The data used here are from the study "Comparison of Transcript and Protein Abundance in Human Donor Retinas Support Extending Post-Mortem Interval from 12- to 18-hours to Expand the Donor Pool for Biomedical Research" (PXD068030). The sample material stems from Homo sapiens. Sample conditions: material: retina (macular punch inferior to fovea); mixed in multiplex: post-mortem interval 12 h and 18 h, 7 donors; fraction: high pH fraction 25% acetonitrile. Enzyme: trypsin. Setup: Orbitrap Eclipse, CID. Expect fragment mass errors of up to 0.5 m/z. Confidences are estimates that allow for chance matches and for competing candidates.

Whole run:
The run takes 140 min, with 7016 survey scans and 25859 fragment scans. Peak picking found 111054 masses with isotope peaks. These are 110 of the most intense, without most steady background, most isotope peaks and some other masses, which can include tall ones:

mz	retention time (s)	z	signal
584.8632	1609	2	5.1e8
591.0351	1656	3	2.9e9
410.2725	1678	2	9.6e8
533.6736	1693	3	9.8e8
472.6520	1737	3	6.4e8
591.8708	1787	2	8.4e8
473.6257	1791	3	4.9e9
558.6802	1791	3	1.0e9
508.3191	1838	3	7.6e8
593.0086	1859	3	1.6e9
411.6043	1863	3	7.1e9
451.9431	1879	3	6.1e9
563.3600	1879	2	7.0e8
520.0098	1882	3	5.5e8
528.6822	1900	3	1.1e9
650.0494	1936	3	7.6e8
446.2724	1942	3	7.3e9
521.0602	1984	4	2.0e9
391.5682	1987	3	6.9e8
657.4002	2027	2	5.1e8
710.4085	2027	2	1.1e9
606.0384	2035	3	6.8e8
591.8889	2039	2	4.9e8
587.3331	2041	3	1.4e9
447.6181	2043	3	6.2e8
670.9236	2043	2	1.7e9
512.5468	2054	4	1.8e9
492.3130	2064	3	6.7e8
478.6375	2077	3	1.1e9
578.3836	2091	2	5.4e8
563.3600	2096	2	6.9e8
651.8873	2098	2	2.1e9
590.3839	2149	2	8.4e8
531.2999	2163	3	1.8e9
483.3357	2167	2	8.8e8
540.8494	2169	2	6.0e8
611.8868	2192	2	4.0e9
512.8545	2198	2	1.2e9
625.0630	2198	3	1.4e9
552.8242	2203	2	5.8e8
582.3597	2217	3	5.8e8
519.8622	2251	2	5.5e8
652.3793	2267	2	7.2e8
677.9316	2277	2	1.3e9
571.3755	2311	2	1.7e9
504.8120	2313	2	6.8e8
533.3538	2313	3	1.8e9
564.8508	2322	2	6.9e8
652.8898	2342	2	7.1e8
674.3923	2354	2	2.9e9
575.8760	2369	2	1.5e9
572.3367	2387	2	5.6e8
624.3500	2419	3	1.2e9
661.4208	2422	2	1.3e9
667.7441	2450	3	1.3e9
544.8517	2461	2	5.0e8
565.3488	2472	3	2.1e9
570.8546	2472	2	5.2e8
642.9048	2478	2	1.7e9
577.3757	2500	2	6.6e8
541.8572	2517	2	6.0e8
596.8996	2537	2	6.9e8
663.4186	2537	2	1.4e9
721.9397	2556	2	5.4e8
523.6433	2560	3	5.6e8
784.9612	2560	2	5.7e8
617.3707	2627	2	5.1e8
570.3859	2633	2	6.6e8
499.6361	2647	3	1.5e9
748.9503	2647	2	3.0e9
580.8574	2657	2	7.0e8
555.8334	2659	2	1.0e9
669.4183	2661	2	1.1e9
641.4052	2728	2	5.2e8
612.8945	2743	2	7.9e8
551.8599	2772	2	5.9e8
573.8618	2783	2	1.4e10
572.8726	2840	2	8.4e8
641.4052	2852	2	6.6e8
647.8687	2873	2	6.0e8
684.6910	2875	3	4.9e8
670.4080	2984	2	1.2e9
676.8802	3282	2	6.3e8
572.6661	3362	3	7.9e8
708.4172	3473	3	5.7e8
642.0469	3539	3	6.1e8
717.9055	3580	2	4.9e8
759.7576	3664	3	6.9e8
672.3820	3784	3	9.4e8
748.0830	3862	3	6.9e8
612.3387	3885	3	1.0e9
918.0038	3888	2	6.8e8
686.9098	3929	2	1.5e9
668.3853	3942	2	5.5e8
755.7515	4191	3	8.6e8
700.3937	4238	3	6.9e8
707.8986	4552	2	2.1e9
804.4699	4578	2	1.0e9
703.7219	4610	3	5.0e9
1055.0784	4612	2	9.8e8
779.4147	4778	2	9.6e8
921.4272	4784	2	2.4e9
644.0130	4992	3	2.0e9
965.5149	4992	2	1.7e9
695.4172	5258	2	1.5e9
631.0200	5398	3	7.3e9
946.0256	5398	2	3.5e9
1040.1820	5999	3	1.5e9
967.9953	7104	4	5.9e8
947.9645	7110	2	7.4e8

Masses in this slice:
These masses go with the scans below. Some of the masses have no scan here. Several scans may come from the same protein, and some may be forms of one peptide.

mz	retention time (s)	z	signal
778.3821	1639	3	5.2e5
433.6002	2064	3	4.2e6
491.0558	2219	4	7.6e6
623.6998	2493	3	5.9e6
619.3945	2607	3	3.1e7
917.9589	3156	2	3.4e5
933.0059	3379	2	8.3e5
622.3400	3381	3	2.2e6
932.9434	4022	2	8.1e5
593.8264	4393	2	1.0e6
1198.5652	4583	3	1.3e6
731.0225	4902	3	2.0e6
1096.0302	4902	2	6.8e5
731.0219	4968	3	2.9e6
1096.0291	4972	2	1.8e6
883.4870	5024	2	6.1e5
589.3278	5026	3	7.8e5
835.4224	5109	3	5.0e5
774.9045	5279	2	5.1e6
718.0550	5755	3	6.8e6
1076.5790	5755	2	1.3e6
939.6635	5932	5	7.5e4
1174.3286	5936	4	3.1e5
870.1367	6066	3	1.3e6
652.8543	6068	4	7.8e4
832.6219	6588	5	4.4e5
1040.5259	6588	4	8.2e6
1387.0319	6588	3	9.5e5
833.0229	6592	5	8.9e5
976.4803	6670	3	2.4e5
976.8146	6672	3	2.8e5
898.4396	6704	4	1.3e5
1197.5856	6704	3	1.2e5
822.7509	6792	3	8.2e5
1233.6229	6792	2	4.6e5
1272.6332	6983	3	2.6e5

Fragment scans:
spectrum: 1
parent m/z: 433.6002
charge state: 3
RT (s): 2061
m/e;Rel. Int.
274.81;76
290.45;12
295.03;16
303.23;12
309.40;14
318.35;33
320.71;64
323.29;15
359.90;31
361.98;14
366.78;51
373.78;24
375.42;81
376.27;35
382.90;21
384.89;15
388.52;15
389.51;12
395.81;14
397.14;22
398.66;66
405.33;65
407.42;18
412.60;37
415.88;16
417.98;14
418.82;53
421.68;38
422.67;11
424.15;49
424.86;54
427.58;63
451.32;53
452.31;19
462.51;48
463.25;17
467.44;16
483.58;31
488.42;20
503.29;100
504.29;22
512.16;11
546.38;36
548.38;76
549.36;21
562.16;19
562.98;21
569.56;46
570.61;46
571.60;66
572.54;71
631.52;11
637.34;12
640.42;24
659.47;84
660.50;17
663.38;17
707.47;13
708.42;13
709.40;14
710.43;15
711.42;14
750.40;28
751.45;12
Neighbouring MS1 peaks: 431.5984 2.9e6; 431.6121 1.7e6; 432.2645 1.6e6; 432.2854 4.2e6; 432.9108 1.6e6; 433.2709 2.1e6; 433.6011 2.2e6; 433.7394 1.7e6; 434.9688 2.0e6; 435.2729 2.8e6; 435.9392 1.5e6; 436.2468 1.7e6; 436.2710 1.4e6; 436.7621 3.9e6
Fragment annotation: 375.42 -> y3; 503.29 -> y4; 640.42 -> y5; 320.71 -> y5²⁺; 546.38 -> b3; 659.47 -> b4; 398.66 -> b5²⁺; 562.98 -> b8²⁺; 504.29 -> y4+i; 660.50 -> b4+i
Candidate: [TMTpro]-LAGLHQVTR (near certain)

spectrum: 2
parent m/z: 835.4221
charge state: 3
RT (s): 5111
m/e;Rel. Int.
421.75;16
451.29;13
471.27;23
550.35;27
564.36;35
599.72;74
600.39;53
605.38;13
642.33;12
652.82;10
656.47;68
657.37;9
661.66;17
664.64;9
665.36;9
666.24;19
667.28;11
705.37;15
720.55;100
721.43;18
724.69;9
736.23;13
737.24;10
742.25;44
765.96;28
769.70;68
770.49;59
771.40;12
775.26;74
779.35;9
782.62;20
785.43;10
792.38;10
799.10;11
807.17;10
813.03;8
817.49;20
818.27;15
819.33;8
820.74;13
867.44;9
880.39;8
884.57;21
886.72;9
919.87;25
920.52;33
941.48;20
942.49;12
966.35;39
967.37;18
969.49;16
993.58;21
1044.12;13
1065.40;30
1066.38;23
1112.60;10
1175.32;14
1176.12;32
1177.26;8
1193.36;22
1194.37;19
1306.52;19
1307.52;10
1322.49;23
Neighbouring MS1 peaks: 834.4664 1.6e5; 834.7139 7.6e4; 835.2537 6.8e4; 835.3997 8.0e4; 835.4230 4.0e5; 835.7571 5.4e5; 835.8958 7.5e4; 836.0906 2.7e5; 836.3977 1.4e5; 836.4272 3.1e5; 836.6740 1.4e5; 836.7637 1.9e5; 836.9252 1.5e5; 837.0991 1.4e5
Fragment annotation: 666.24 -> y5; 966.35 -> y8; 1065.40 -> y9; 1193.36 -> y10; 1306.52 -> y11; 782.62 -> y13²⁺; 785.43 -> b4; 421.75 -> b5²⁺; 941.48 -> b6; 471.27 -> b6²⁺; 564.36 -> b7²⁺; 599.72 -> b8²⁺; 720.55 -> b10²⁺; 769.70 -> b11²⁺; 884.57 -> b13²⁺; 919.87 -> b14²⁺; 993.58 -> b15²⁺; 1044.12 -> b16²⁺; 1112.60 -> b17²⁺; 742.25 -> b17³⁺; 775.26 -> b18³⁺; 656.47 -> b9²⁺ or b3; 942.49 -> b6+i; 967.37 -> y8+i; 1066.38 -> y9+i; 1194.37 -> y10+i; 1307.52 -> y11+i
Candidate: [TMTpro]-VHDEGVWALQVNDAFTHVY (near certain)

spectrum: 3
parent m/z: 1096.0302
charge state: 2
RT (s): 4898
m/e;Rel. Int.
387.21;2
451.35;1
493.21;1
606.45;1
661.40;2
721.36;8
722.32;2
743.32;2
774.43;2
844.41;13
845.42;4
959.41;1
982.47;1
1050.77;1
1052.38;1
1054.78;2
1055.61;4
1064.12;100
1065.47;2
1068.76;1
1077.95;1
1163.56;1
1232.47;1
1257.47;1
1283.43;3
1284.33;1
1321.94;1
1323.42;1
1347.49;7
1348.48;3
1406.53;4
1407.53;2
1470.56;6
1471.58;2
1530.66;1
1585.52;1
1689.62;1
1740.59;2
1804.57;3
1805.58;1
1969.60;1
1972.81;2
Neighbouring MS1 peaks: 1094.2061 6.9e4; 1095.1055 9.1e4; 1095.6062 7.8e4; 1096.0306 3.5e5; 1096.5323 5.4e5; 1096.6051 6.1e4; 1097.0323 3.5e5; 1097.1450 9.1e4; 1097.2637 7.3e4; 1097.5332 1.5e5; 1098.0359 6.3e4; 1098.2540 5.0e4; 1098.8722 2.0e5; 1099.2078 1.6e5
Fragment annotation: 387.21 -> y3; 743.32 -> y7; 844.41 -> y8; 1470.56 -> y13; 493.21 -> b2; 721.36 -> b4; 1232.47 -> b8; 1347.49 -> b9; 1804.57 -> b14; 722.32 -> b4+i; 845.42 -> y8+i; 1348.48 -> b9+i; 1471.58 -> y13+i; 1805.58 -> b14+i
Candidate: [TMTpro]-GMLDM[Oxidation]C[Carbamidomethyl]GFDTGALDVIR (near certain)

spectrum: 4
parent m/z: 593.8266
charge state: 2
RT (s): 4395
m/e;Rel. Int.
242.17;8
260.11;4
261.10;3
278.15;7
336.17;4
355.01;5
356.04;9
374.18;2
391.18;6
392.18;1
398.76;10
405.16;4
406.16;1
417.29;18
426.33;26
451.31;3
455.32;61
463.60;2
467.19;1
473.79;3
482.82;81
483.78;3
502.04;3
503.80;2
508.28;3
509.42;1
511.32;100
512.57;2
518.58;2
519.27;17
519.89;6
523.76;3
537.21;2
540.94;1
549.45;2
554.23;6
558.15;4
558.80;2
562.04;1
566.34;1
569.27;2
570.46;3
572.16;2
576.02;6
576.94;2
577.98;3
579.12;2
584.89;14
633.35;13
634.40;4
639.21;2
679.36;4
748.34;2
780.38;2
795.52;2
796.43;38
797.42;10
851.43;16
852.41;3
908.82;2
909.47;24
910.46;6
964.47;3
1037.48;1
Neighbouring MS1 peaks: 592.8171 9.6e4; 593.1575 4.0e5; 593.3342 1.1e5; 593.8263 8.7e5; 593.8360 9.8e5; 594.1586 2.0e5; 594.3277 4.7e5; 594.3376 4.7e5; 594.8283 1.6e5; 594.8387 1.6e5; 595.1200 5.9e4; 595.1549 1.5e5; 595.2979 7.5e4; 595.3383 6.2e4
Fragment annotation: 278.15 -> y2; 391.18 -> y3; 554.23 -> y4; 633.35 -> b3; 796.43 -> b4; 909.47 -> b5; 260.11 -> y2-H2O; 374.18 -> y3-NH3; 537.21 -> y4-NH3; 584.89 -> prec-H2O²⁺; 392.18 -> y3+i; 634.40 -> b3+i; 797.42 -> b4+i; 910.46 -> b5+i
Candidate: [TMTpro]-NTLYLQM (near certain)

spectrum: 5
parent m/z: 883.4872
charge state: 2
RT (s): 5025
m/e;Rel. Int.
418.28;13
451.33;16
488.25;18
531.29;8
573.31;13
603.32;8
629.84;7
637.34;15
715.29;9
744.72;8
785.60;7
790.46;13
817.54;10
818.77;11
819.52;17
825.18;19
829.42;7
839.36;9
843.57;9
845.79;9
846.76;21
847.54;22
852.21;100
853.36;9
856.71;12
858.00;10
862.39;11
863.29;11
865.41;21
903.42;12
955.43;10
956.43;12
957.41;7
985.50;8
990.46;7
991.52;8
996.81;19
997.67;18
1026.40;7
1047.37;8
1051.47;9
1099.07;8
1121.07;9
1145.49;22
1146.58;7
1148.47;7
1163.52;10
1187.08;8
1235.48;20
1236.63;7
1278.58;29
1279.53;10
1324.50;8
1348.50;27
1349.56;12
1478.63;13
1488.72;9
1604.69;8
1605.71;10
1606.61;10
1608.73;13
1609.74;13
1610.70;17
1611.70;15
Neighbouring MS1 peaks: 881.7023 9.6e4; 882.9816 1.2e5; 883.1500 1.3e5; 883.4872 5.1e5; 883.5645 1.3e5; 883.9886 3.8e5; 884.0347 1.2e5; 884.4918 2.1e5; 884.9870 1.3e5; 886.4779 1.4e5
Fragment annotation: 488.25 -> y4; 603.32 -> y5; 1047.37 -> y9; 1148.47 -> y10; 1235.48 -> y11; 1348.50 -> y12; 418.28 -> b1; 531.29 -> b2; 790.46 -> b5; 903.42 -> b6; 1163.52 -> b8; 1278.58 -> b9; 1478.63 -> b11; 715.29 -> y6-NH3; 1145.49 -> b8-H2O; 1146.58 -> b8-H2O+i; 1236.63 -> y11+i; 1279.53 -> b9+i
Candidate: [TMTpro]-LLSTALMEDAEIR (near certain)

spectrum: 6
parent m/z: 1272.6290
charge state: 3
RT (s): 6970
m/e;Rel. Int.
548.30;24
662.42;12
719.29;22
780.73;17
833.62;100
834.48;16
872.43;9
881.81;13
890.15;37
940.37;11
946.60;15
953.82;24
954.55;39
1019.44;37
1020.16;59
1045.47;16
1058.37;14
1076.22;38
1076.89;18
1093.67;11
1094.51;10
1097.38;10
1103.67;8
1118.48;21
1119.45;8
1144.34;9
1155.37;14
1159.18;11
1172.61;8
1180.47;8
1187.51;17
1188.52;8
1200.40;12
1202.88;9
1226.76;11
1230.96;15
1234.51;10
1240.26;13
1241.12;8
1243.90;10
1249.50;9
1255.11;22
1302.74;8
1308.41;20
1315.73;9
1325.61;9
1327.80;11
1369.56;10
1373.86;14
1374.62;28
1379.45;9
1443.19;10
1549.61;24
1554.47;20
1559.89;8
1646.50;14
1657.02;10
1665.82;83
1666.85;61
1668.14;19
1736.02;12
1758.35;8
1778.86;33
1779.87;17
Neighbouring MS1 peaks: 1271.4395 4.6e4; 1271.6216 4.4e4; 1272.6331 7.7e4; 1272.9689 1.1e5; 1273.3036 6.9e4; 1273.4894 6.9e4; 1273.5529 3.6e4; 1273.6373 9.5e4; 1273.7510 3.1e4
Fragment annotation: 548.30 -> y2; 662.42 -> y3; 1249.50 -> y8; 1665.82 -> y12; 833.62 -> y12²⁺; 1778.86 -> y13; 890.15 -> y13²⁺; 946.60 -> y14²⁺; 1549.61 -> y23²⁺; 719.29 -> b4; 1058.37 -> b7; 1187.51 -> b8; 1559.89 -> b10; 1019.44 -> b14²⁺; 1076.22 -> b15²⁺; 1188.52 -> b8+i; 1666.85 -> y12+i; 1779.87 -> y13+i
Candidate: [TMTpro]-EGDIPEIEWWDSYIIPN[Deamidated]GFDLTEENPK[TMTpro] (very likely)

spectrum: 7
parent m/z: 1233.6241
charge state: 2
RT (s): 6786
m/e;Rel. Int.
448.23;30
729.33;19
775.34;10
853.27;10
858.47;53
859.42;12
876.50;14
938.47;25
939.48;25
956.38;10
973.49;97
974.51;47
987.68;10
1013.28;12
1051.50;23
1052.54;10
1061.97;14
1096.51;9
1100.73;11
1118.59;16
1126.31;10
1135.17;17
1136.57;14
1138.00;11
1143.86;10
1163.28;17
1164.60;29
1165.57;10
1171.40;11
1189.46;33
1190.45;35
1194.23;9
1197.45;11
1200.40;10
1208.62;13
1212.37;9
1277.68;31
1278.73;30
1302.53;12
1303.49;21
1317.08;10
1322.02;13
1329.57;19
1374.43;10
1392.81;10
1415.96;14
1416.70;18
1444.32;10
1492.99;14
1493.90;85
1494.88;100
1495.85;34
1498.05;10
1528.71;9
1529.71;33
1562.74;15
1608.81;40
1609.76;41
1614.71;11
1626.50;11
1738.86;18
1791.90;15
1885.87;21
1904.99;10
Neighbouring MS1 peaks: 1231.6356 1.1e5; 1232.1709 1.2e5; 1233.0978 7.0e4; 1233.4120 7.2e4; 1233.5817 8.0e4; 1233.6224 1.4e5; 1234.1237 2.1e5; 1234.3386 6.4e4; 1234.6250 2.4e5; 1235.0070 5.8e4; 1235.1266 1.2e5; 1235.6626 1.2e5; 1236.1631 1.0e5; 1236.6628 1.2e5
Fragment annotation: 448.23 -> y4; 775.34 -> y7; 938.47 -> y8; 1051.50 -> y9; 1164.60 -> y10; 1277.68 -> y11; 1392.81 -> y12; 1493.90 -> y13; 1608.81 -> y14; 729.33 -> b3; 858.47 -> b4; 973.49 -> b5; 1189.46 -> b7; 1302.53 -> b8; 1528.71 -> b10; 956.38 -> b5-NH3; 859.42 -> b4+i; 974.51 -> b5+i; 1052.54 -> y9+i; 1165.57 -> y10+i; 1278.73 -> y11+i; 1609.76 -> y14+i
Candidate: [TMTpro]-NYFEN[Deamidated]TDILIYVIDSADR (near certain)

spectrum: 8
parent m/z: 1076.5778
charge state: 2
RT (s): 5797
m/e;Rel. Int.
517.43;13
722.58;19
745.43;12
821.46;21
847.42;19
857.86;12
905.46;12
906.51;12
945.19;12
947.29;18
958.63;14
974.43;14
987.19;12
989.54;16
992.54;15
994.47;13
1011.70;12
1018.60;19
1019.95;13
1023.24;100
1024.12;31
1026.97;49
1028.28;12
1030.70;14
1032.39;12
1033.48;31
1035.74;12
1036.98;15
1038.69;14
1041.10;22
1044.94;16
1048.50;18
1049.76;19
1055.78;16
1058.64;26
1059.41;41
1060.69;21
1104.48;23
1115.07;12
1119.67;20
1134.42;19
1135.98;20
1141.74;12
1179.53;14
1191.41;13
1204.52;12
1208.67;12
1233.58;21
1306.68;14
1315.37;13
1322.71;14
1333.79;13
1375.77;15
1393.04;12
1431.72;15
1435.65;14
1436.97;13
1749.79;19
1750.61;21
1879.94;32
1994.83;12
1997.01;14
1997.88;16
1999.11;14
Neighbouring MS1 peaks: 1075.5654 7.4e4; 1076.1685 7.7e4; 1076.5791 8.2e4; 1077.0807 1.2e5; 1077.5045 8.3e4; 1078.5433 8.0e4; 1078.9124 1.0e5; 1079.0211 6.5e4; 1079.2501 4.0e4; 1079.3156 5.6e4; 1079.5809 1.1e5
Fragment annotation: 847.42 -> y7; 1033.48 -> y9; 1134.42 -> y10; 905.46 -> b5; 1018.60 -> b6; 1119.67 -> b7; 517.43 -> b2 or y9²⁺; 1375.77 -> y12 or b10-NH3
Candidate: [TMTpro]-VLMEQLTSVSEELDVR (very likely)

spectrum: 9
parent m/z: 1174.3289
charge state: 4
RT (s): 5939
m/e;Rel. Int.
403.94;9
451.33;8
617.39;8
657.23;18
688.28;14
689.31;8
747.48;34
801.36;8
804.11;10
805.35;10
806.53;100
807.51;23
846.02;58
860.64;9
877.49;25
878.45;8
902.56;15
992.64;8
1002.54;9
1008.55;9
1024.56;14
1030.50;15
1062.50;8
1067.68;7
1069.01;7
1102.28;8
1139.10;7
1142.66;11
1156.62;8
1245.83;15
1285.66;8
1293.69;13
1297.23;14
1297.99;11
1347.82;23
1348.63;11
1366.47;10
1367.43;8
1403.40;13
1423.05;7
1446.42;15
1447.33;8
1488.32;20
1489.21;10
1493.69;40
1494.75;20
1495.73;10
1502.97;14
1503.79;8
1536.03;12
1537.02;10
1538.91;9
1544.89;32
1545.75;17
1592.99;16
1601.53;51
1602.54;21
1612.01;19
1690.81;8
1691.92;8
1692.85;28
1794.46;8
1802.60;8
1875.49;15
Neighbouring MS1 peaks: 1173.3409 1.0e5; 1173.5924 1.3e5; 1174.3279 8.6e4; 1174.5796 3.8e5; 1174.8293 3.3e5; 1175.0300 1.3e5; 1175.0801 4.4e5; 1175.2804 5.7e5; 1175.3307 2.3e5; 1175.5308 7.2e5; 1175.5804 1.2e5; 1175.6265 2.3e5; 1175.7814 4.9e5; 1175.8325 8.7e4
Fragment annotation: 451.33 -> y1; 806.53 -> y4; 403.94 -> y4²⁺; 877.49 -> y5; 1008.55 -> y6; 1493.69 -> y10; 747.48 -> y10²⁺; 804.11 -> y11²⁺; 1366.47 -> y22²⁺; 1446.42 -> y23²⁺; 1502.97 -> y24²⁺; 617.39 -> b3; 688.28 -> b4; 1002.54 -> b7; 1690.81 -> b14; 846.02 -> b14²⁺; 902.56 -> b15²⁺; 1245.83 -> b21²⁺; 1403.40 -> b24²⁺; 1488.32 -> b26²⁺; 1544.89 -> b27²⁺; 1601.53 -> b28²⁺; 1794.46 -> y30-H2O²⁺; 807.51 -> y4+i; 878.45 -> y5+i; 1494.75 -> y10+i; 1691.92 -> b14+i
Candidate: [TMTpro]-SPQAQADSDGSENVLC[Carbamidomethyl]GNNQISDLGILLPEVC[Carbamidomethyl]MAPEEK[TMTpro] (very likely)

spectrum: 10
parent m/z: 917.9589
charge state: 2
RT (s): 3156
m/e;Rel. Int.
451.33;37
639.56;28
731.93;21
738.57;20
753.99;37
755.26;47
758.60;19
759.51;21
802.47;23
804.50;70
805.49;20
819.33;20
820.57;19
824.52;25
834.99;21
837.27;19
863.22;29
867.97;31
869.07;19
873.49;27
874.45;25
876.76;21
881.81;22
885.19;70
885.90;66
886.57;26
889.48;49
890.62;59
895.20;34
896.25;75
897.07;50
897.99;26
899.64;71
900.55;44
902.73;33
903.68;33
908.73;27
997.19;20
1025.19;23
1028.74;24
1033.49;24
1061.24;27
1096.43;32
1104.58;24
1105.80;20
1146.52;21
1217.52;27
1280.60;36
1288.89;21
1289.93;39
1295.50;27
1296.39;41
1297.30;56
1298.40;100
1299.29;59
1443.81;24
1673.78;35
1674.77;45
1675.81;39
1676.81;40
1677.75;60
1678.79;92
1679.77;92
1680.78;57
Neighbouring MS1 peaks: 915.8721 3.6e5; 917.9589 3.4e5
Fragment annotation: 1280.60 -> y12; 1443.81 -> y13; 873.49 -> b5; 1146.52 -> b7; 1217.52 -> b8; 802.47 -> y8 or b4; 1033.49 -> b6 or y10; 908.73 -> prec-H2O²⁺
Candidate: [TMTpro]-SYSC[Carbamidomethyl]AC[Carbamidomethyl]LASGSVLR (very likely)

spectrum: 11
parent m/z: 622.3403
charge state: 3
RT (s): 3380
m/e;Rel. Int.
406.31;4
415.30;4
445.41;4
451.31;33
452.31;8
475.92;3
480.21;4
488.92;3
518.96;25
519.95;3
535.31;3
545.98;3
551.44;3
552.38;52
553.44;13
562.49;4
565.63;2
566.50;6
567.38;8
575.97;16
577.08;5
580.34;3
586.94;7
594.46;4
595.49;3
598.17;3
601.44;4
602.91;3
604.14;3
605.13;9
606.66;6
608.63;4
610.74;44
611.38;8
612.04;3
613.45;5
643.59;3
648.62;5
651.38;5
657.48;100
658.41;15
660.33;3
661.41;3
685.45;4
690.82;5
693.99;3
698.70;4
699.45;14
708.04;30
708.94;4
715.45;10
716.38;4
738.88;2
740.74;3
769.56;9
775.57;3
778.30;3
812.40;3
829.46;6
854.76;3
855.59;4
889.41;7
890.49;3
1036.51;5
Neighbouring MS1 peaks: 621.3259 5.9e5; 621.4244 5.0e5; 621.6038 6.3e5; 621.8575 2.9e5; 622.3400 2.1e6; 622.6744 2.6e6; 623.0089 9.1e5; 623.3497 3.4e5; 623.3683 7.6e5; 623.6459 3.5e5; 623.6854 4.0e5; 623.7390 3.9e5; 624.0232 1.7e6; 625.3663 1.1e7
Fragment annotation: 451.31 -> y1; 552.38 -> y2; 715.45 -> y3; 829.46 -> y4; 660.33 -> b4; 889.41 -> b6; 1036.51 -> b7; 518.96 -> b7²⁺; 575.97 -> b8²⁺; 657.48 -> b9²⁺; 708.04 -> b10²⁺; 452.31 -> y1+i; 553.44 -> y2+i; 716.38 -> y3+i; 890.49 -> b6+i
Candidate: [TMTpro]-LGNADNFNYTK[TMTpro] (near certain)

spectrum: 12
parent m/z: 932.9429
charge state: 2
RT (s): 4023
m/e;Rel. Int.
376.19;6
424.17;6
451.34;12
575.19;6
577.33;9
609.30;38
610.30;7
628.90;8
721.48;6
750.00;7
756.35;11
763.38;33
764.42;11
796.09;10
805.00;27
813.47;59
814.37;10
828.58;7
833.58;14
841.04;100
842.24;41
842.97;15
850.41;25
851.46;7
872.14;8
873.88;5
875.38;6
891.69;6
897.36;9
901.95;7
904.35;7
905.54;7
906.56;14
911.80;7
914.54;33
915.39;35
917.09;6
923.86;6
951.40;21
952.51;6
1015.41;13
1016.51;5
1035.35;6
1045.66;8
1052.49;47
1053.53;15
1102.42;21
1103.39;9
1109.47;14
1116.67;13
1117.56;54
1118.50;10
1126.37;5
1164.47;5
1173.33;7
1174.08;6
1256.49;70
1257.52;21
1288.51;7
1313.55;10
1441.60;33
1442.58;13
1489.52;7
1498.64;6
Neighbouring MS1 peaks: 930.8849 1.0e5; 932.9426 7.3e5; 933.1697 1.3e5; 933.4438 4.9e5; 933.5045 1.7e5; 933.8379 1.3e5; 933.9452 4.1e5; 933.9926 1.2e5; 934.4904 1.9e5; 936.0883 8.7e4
Fragment annotation: 424.17 -> y4; 609.30 -> y6; 756.35 -> y7; 813.47 -> y8; 914.54 -> y9; 1015.41 -> y10; 1102.42 -> y11; 1288.51 -> y12; 1489.52 -> y14; 376.19 -> b1; 577.33 -> b3; 763.38 -> b4; 850.41 -> b5; 951.40 -> b6; 1052.49 -> b7; 1109.47 -> b8; 1256.49 -> b9; 1313.55 -> b10; 1441.60 -> b11; 1498.64 -> b12; 897.36 -> y9-NH3; 923.86 -> prec-H2O²⁺; 610.30 -> y6+i; 764.42 -> b4+i; 814.37 -> y8+i; 851.46 -> b5+i; 952.51 -> b6+i; 1016.51 -> y10+i; 1053.53 -> b7+i; 1103.39 -> y11+i; 1257.52 -> b9+i; 1442.58 -> b11+i
Candidate: [TMTpro]-ASNWSTTGFGQGQGY (near certain)

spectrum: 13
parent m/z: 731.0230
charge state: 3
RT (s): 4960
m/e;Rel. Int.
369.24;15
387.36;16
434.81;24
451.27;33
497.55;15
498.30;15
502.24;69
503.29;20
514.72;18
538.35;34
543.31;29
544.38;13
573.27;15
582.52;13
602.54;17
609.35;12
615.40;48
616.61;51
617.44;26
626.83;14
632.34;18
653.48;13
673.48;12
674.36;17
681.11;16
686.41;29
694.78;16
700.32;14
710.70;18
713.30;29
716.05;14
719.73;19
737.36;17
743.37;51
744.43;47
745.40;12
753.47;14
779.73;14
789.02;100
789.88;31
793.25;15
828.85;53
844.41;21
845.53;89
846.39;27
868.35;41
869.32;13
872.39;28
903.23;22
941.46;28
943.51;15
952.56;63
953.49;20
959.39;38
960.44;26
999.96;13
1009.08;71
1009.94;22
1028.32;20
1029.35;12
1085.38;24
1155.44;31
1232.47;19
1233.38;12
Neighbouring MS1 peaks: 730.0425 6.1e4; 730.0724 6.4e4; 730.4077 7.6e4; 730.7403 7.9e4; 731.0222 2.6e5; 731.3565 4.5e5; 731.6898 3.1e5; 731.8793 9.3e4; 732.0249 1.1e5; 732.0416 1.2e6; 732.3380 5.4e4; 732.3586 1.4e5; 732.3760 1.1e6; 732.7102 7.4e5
The same neutral mass as scan 3, at another charge. A modification may sit on another residue here, which would move the fragments between the two sites. The peaks in common include that scan's b8, y3, y7 and y8.
Fragment annotation: 387.36 -> y3; 502.24 -> y4; 615.40 -> y5; 686.41 -> y6; 743.37 -> y7; 844.41 -> y8; 959.39 -> y9; 582.52 -> y11²⁺; 737.36 -> b4; 868.35 -> b5; 1028.32 -> b6; 1085.38 -> b7; 1232.47 -> b8; 616.61 -> b8²⁺; 674.36 -> b9²⁺; 753.47 -> b11²⁺; 789.02 -> b12²⁺; 845.53 -> b13²⁺; 952.56 -> b15²⁺; 1009.08 -> b16²⁺; 941.46 -> y9-H2O; 943.51 -> b15-H2O²⁺; 999.96 -> b16-H2O²⁺; 369.24 -> y3-H2O or b4²⁺; 503.29 -> y4+i; 869.32 -> b5+i; 960.44 -> y9+i; 1029.35 -> b6+i; 1233.38 -> b8+i
Candidate: [TMTpro]-GM[Oxidation]LDMC[Carbamidomethyl]GFDTGALDVIR (very likely)

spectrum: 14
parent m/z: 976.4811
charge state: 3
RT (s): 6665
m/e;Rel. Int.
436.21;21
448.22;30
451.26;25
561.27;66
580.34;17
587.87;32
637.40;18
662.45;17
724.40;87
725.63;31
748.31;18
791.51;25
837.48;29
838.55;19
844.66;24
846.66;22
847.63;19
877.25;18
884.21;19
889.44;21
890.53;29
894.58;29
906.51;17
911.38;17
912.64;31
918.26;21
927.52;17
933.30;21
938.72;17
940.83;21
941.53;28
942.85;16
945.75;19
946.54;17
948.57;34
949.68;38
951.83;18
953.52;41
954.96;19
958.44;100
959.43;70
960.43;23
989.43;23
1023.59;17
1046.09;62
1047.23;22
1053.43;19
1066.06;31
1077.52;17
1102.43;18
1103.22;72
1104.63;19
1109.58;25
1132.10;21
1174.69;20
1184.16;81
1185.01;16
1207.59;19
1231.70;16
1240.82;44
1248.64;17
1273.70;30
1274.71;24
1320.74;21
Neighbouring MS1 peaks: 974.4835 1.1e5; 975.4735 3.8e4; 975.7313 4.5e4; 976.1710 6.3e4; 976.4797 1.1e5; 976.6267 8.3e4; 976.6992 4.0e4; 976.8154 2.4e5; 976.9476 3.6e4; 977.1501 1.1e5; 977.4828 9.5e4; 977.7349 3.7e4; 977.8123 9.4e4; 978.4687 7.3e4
Fragment annotation: 448.22 -> y3; 561.27 -> y4; 724.40 -> y5; 837.48 -> y6; 894.58 -> y7; 1109.58 -> y9; 436.21 -> b1; 662.45 -> b3; 791.51 -> b4; 890.53 -> b5; 1174.69 -> b8; 1273.70 -> b9; 953.52 -> b14²⁺; 1046.09 -> b16²⁺; 1184.16 -> b18²⁺; 1240.82 -> b19²⁺; 1320.74 -> b20²⁺; 1207.59 -> y10-NH3; 1231.70 -> b19-H2O²⁺; 838.55 -> y6+i; 1274.71 -> b9+i
Candidate: [TMTpro]-MPEEVVNAVEDWDSQGLYLC[Carbamidomethyl]LR (near certain)

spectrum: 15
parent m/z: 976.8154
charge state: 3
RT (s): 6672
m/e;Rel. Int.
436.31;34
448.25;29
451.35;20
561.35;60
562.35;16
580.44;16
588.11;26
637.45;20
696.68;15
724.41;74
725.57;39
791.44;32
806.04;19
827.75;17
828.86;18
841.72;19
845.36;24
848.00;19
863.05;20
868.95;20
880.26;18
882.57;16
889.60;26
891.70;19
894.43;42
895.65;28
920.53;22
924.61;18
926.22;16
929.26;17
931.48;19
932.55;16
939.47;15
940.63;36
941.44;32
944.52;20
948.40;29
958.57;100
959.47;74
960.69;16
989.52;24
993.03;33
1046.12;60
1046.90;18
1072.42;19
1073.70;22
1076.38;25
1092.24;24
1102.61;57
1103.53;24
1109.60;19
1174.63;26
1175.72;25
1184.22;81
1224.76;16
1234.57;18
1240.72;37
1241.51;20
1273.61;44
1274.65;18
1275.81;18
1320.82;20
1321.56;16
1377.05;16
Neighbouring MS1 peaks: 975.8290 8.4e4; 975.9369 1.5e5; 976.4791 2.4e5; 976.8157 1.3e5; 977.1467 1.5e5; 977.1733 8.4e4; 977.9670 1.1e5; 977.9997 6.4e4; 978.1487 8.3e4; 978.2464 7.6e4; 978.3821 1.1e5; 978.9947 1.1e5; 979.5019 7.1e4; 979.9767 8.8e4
Fragment annotation: 448.25 -> y3; 561.35 -> y4; 724.41 -> y5; 894.43 -> y7; 1109.60 -> y9; 1224.76 -> y10; 436.31 -> b1; 791.44 -> b4; 989.52 -> b6; 1174.63 -> b8; 1273.61 -> b9; 1046.12 -> b16²⁺; 1102.61 -> b17²⁺; 1184.22 -> b18²⁺; 1240.72 -> b19²⁺; 1320.82 -> b20²⁺; 944.52 -> b14-H2O²⁺; 562.35 -> y4+i; 725.57 -> y5+i; 1274.65 -> b9+i
Candidate: [TMTpro]-MPEEVVNAVEDWDSQGLYLC[Carbamidomethyl]LR picked at isotope +1 (near certain)

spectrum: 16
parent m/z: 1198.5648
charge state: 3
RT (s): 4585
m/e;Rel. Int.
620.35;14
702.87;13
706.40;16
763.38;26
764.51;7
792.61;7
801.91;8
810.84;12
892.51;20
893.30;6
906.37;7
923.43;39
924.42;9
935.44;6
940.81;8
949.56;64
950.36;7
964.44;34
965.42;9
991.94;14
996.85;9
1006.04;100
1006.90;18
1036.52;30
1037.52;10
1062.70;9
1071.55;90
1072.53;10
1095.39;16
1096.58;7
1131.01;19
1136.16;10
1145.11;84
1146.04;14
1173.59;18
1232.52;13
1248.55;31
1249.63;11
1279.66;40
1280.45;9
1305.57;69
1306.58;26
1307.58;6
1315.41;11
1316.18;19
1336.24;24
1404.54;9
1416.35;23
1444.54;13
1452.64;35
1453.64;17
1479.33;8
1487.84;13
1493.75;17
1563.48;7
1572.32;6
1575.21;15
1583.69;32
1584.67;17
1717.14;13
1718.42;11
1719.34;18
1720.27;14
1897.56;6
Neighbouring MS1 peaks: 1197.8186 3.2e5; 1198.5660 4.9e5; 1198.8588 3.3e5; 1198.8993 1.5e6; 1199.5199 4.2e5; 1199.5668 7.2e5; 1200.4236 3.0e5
Fragment annotation: 706.40 -> y4; 763.38 -> y5; 923.43 -> y6; 1036.52 -> y7; 1248.55 -> y9; 1305.57 -> y10; 1452.64 -> y11; 1583.69 -> y12; 792.61 -> y12²⁺; 1315.41 -> y21²⁺; 1487.84 -> y24²⁺; 620.35 -> b3; 964.44 -> b6; 1232.52 -> b8; 1404.54 -> b10; 702.87 -> b10²⁺; 810.84 -> b12²⁺; 892.51 -> b13²⁺; 1897.56 -> b14; 1006.04 -> b15²⁺; 1071.55 -> b16²⁺; 1145.11 -> b17²⁺; 1173.59 -> b18²⁺; 1279.66 -> b20²⁺; 1336.24 -> b21²⁺; 1416.35 -> b22²⁺; 1444.54 -> b23²⁺; 1572.32 -> b26²⁺; 996.85 -> b15-H2O²⁺; 1136.16 -> b17-H2O²⁺; 940.81 -> b14-NH3²⁺ or b14-H2O²⁺; 949.56 -> b14²⁺ or y23³⁺; 1095.39 -> b7 or y17²⁺; 764.51 -> y5+i; 924.42 -> y6+i; 965.42 -> b6+i; 1037.52 -> y7+i; 1249.63 -> y9+i; 1306.58 -> y10+i; 1453.64 -> y11+i; 1584.67 -> y12+i
Candidate: [TMTpro]-SLDQTDMHGDSEYNIMFGPDIC[Carbamidomethyl]GPGTK[TMTpro] (near certain)

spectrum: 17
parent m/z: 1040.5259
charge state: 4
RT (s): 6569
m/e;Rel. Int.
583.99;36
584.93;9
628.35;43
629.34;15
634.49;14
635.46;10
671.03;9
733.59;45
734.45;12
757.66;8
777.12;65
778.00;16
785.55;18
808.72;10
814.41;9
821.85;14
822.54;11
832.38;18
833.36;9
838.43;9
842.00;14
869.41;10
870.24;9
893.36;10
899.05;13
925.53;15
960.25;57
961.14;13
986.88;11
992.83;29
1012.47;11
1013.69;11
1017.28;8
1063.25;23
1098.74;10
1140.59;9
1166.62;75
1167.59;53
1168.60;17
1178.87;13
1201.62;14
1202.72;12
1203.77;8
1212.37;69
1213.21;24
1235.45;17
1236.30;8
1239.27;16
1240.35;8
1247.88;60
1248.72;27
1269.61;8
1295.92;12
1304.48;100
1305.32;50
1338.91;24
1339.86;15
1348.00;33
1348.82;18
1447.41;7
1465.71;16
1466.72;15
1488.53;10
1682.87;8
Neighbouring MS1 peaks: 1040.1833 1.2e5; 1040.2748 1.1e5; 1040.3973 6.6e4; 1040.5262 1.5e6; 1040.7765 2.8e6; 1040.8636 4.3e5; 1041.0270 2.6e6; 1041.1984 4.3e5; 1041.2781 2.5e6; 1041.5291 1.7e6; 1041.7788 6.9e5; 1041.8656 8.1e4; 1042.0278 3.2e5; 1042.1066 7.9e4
Fragment annotation: 628.35 -> y6; 814.41 -> y7; 1012.47 -> y9; 1166.62 -> y11; 583.99 -> y11²⁺; 634.49 -> y12²⁺; 1465.71 -> y14; 733.59 -> y14²⁺; 777.12 -> y15²⁺; 925.53 -> y18²⁺; 1239.27 -> y24²⁺; 1295.92 -> y25²⁺; 1140.59 -> b7; 1269.61 -> b8; 1682.87 -> b12; 1212.37 -> b19²⁺; 1247.88 -> b20²⁺; 1304.48 -> b21²⁺; 1348.00 -> b22²⁺; 1338.91 -> b22-H2O²⁺; 1488.53 -> b25-H2O²⁺; 629.34 -> y6+i; 1167.59 -> y11+i; 1466.72 -> y14+i
Candidate: [TMTpro]-TLYEEAEEANDLSQQVANLAISPTTPGPTWPGDALR (very likely)

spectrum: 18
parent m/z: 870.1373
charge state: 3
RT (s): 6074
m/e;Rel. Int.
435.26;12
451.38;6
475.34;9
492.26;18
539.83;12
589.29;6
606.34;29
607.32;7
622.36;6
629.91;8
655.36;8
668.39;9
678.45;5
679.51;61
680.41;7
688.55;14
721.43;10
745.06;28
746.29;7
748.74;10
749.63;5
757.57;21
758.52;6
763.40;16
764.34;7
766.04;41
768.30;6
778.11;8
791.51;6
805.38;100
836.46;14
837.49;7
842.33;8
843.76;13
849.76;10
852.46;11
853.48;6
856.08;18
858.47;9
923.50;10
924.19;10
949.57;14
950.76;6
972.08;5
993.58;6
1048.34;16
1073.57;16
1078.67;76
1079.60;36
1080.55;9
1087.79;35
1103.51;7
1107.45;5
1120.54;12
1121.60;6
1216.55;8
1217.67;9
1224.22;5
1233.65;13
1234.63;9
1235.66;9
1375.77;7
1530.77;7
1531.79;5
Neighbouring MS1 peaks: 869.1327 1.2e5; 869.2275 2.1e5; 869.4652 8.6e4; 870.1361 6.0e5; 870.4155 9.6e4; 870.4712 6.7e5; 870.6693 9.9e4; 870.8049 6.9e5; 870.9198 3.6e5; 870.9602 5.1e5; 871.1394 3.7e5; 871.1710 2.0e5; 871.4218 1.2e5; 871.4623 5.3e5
Fragment annotation: 435.26 -> y3; 492.26 -> y4; 606.34 -> y5; 763.40 -> y6; 1120.54 -> y9; 1233.65 -> y10; 1530.77 -> y13; 766.04 -> y13²⁺; 475.34 -> b2; 622.36 -> b3; 721.43 -> b4; 836.46 -> b5; 949.57 -> b6; 1078.67 -> b7; 539.83 -> b7²⁺; 1375.77 -> b10; 688.55 -> b10²⁺; 745.06 -> b11²⁺; 923.50 -> b14²⁺; 1087.79 -> b17²⁺; 1217.67 -> b19²⁺; 589.29 -> y5-NH3; 1103.51 -> y9-NH3; 679.51 -> b10-H2O²⁺; 607.32 -> y5+i; 764.34 -> y6+i; 837.49 -> b5+i; 950.76 -> b6+i; 1079.60 -> b7+i; 1121.60 -> y9+i; 1234.63 -> y10+i; 1531.79 -> y13+i
Candidate: [TMTpro]-AVFVDLEPTVIDEIR[Deamidated]NGPYR (very likely)

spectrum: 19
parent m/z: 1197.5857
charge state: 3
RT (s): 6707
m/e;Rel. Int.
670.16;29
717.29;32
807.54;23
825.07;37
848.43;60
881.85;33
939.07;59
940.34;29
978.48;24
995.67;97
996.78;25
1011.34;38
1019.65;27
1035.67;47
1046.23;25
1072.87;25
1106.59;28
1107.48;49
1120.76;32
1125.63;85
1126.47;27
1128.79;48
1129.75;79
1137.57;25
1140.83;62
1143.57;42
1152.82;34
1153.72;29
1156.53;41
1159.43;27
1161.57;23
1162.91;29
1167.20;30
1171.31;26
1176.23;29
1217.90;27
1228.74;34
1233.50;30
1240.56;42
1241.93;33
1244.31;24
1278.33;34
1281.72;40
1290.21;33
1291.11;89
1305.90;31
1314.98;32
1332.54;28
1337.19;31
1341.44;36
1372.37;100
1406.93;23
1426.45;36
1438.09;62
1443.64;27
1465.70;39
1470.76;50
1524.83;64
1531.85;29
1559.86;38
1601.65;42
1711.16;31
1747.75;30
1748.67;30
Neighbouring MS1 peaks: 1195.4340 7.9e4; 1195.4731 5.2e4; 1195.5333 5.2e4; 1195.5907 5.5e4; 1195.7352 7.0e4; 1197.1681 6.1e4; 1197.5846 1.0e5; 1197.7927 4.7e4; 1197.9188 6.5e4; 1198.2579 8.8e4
Fragment annotation: 717.29 -> y6; 848.43 -> y7; 1011.34 -> y8; 1240.56 -> y10; 1341.44 -> y11; 1470.76 -> y12; 1601.65 -> y13; 807.54 -> b4; 1019.65 -> b6; 1156.53 -> b7; 825.07 -> b11²⁺; 939.07 -> b13²⁺; 995.67 -> b14²⁺; 1125.63 -> b16²⁺; 1176.23 -> b17²⁺; 1291.11 -> b19²⁺; 1372.37 -> b20²⁺; 1438.09 -> b21²⁺; 1217.90 -> y20²⁺ or b18-H2O²⁺
Candidate: [TMTpro]-EELMLVHSLEYIDLMETTQYMNEGELR (near certain)

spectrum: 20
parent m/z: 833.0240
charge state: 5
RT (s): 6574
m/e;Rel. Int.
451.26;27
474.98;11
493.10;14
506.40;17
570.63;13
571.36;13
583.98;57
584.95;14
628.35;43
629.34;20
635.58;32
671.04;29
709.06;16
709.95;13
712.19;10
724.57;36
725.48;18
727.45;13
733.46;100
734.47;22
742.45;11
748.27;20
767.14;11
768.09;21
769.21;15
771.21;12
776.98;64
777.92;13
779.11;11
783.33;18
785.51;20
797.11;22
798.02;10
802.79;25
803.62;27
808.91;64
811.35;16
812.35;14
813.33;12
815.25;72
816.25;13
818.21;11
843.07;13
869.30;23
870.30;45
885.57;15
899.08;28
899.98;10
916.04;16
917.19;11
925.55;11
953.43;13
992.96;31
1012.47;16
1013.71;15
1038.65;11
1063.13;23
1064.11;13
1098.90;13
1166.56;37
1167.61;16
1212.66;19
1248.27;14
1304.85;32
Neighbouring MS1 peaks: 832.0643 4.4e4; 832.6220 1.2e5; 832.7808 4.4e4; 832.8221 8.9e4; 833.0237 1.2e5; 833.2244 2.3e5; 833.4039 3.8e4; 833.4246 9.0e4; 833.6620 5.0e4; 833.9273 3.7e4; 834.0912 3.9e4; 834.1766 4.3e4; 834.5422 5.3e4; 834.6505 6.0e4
Fragment annotation: 628.35 -> y6; 1012.47 -> y9; 1166.56 -> y11; 583.98 -> y11²⁺; 733.46 -> y14²⁺; 776.98 -> y15²⁺; 925.55 -> y18²⁺; 811.35 -> b4; 629.34 -> y6+i; 1167.61 -> y11+i
Candidate: [TMTpro]-TLYEEAEEANDLSQQVANLAISPTTPGPTWPGDALR picked at isotope +2 (toss-up)

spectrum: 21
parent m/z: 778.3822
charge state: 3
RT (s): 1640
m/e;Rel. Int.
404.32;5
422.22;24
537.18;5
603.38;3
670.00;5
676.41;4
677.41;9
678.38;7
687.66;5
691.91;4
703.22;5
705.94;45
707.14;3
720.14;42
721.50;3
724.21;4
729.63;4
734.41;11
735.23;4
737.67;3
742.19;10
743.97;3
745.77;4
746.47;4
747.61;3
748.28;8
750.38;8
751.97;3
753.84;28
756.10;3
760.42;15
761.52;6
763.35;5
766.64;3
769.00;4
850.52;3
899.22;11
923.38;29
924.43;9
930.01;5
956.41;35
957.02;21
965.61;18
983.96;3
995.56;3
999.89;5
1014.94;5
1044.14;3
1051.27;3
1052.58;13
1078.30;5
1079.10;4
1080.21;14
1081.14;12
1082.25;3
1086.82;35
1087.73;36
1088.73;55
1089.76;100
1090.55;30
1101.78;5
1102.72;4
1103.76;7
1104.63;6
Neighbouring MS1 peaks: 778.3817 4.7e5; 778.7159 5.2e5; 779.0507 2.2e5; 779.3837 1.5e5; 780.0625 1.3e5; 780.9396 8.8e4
Fragment annotation: 422.22 -> y3; 537.18 -> y4; 923.38 -> y7; 742.19 -> y9²⁺; 930.01 -> y12²⁺; 965.61 -> y13²⁺; 404.32 -> b1; 603.38 -> b3; 763.35 -> b4; 850.52 -> b5; 705.94 -> b7²⁺; 899.22 -> b10²⁺; 956.41 -> b11²⁺; 1080.21 -> b13²⁺; 924.43 -> y7+i
Candidate: [TMTpro]-VAQC[Carbamidomethyl]SQK[TMTpro]PC[Carbamidomethyl]EDSC[Carbamidomethyl]R (near certain)

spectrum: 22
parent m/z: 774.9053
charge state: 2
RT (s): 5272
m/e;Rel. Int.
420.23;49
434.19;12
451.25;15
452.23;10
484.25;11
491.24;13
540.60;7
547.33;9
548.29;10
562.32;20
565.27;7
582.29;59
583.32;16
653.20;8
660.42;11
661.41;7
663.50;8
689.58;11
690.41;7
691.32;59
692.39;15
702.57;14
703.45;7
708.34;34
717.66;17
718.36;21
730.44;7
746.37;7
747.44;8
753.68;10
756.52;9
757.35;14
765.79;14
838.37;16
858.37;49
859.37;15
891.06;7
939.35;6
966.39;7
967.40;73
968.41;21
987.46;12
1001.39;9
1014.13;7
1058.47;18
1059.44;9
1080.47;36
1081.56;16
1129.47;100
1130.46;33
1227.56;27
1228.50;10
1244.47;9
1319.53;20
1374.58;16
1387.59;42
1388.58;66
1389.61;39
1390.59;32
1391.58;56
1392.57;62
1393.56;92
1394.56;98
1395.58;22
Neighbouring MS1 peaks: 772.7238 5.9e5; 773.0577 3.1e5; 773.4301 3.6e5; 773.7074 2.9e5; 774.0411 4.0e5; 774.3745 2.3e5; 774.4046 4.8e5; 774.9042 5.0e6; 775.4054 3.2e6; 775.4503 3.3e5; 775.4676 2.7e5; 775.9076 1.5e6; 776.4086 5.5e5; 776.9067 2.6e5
Fragment annotation: 582.29 -> y4; 858.37 -> y6; 987.46 -> y7; 1058.47 -> y8; 1129.47 -> y9; 420.23 -> b1; 491.24 -> b2; 562.32 -> b3; 691.32 -> b4; 838.37 -> b5; 967.40 -> b6; 1080.47 -> b7; 1227.56 -> b8; 1374.58 -> b9; 451.25 -> y3-H2O; 663.50 -> a4; 939.35 -> a6; 765.79 -> prec-H2O²⁺; 583.32 -> y4+i; 692.39 -> b4+i; 859.37 -> y6+i; 968.41 -> b6+i; 1059.44 -> y8+i; 1081.56 -> b7+i; 1130.46 -> y9+i; 1228.50 -> b8+i
Candidate: [TMTpro]-DAAEFELFFR (near certain)

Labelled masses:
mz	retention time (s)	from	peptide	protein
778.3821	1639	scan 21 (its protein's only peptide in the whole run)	[TMTpro]-VAQC[Carbamidomethyl]SQK[TMTpro]PC[Carbamidomethyl]EDSC[Carbamidomethyl]R	VWF (rests on one peptide)
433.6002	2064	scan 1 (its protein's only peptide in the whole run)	[TMTpro]-LAGLHQVTR	RPP25 (rests on one peptide)
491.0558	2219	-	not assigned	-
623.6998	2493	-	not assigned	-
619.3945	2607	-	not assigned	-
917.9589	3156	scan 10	[TMTpro]-SYSC[Carbamidomethyl]AC[Carbamidomethyl]LASGSVLR	HDAC6
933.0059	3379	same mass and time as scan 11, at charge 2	[TMTpro]-LGNADNFNYTK[TMTpro]	MYO5A
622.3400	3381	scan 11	[TMTpro]-LGNADNFNYTK[TMTpro]	MYO5A
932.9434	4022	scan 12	[TMTpro]-ASNWSTTGFGQGQGY	HDAC6
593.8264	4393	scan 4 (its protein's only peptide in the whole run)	[TMTpro]-NTLYLQM	IGHV3-64D (or a close relative) (rests on one peptide)
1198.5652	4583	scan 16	[TMTpro]-SLDQTDMHGDSEYNIMFGPDIC[Carbamidomethyl]GPGTK[TMTpro]	CALR
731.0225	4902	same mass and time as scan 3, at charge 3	[TMTpro]-GMLDM[Oxidation]C[Carbamidomethyl]GFDTGALDVIR	RO60
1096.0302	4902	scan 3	[TMTpro]-GMLDM[Oxidation]C[Carbamidomethyl]GFDTGALDVIR	RO60
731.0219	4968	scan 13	[TMTpro]-GM[Oxidation]LDMC[Carbamidomethyl]GFDTGALDVIR	RO60
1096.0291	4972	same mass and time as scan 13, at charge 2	[TMTpro]-GM[Oxidation]LDMC[Carbamidomethyl]GFDTGALDVIR	RO60
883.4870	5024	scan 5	[TMTpro]-LLSTALMEDAEIR	EFR3B
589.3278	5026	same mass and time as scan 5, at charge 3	[TMTpro]-LLSTALMEDAEIR	EFR3B
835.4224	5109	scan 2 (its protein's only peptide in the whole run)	[TMTpro]-VHDEGVWALQVNDAFTHVY	WDR48 (rests on one peptide)
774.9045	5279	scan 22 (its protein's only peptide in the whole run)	[TMTpro]-DAAEFELFFR	NAPRT (rests on one peptide)
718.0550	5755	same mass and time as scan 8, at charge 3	[TMTpro]-VLMEQLTSVSEELDVR	MYO5A
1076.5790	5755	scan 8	[TMTpro]-VLMEQLTSVSEELDVR	MYO5A
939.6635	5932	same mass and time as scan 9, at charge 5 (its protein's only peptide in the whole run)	[TMTpro]-SPQAQADSDGSENVLC[Carbamidomethyl]GNNQISDLGILLPEVC[Carbamidomethyl]MAPEEK[TMTpro]	CNST (rests on one peptide)
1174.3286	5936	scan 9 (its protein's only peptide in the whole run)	[TMTpro]-SPQAQADSDGSENVLC[Carbamidomethyl]GNNQISDLGILLPEVC[Carbamidomethyl]MAPEEK[TMTpro]	CNST (rests on one peptide)
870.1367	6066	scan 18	[TMTpro]-AVFVDLEPTVIDEIR[Deamidated]NGPYR	TUBA4A
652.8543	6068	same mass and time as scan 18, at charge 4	[TMTpro]-AVFVDLEPTVIDEIR[Deamidated]NGPYR	TUBA4A
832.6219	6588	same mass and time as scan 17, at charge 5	[TMTpro]-TLYEEAEEANDLSQQVANLAISPTTPGPTWPGDALR	NCDN
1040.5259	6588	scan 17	[TMTpro]-TLYEEAEEANDLSQQVANLAISPTTPGPTWPGDALR	NCDN
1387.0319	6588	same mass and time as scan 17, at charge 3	[TMTpro]-TLYEEAEEANDLSQQVANLAISPTTPGPTWPGDALR	NCDN
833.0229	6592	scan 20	[TMTpro]-TLYEEAEEANDLSQQVANLAISPTTPGPTWPGDALR picked at isotope +2 (uncertain)	NCDN, if the peptide is right
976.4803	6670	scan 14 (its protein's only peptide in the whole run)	[TMTpro]-MPEEVVNAVEDWDSQGLYLC[Carbamidomethyl]LR	RGMA (rests on one peptide)
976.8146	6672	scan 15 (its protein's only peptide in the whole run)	[TMTpro]-MPEEVVNAVEDWDSQGLYLC[Carbamidomethyl]LR picked at isotope +1	RGMA (rests on one peptide)
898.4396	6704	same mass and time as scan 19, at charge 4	[TMTpro]-EELMLVHSLEYIDLMETTQYMNEGELR	HDAC6
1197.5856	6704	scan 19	[TMTpro]-EELMLVHSLEYIDLMETTQYMNEGELR	HDAC6
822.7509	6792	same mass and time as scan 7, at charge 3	[TMTpro]-NYFEN[Deamidated]TDILIYVIDSADR	ARL3
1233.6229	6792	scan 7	[TMTpro]-NYFEN[Deamidated]TDILIYVIDSADR	ARL3
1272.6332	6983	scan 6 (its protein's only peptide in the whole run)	[TMTpro]-EGDIPEIEWWDSYIIPN[Deamidated]GFDLTEENPK[TMTpro]	PRPF3 (rests on one peptide)

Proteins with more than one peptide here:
- Scans 8 and 11: 2 peptides of Unconventional myosin-Va (MYO5A, Q9Y4I1). These scans cover residues 279-289 and 1247-1262 of its 1855 residues.
- Scans 10, 12 and 19: 3 peptides of Protein deacetylase HDAC6 (HDAC6, Q9UBN7). These scans cover residues 139-165, 180-193 and 289-303 of its 1215 residues.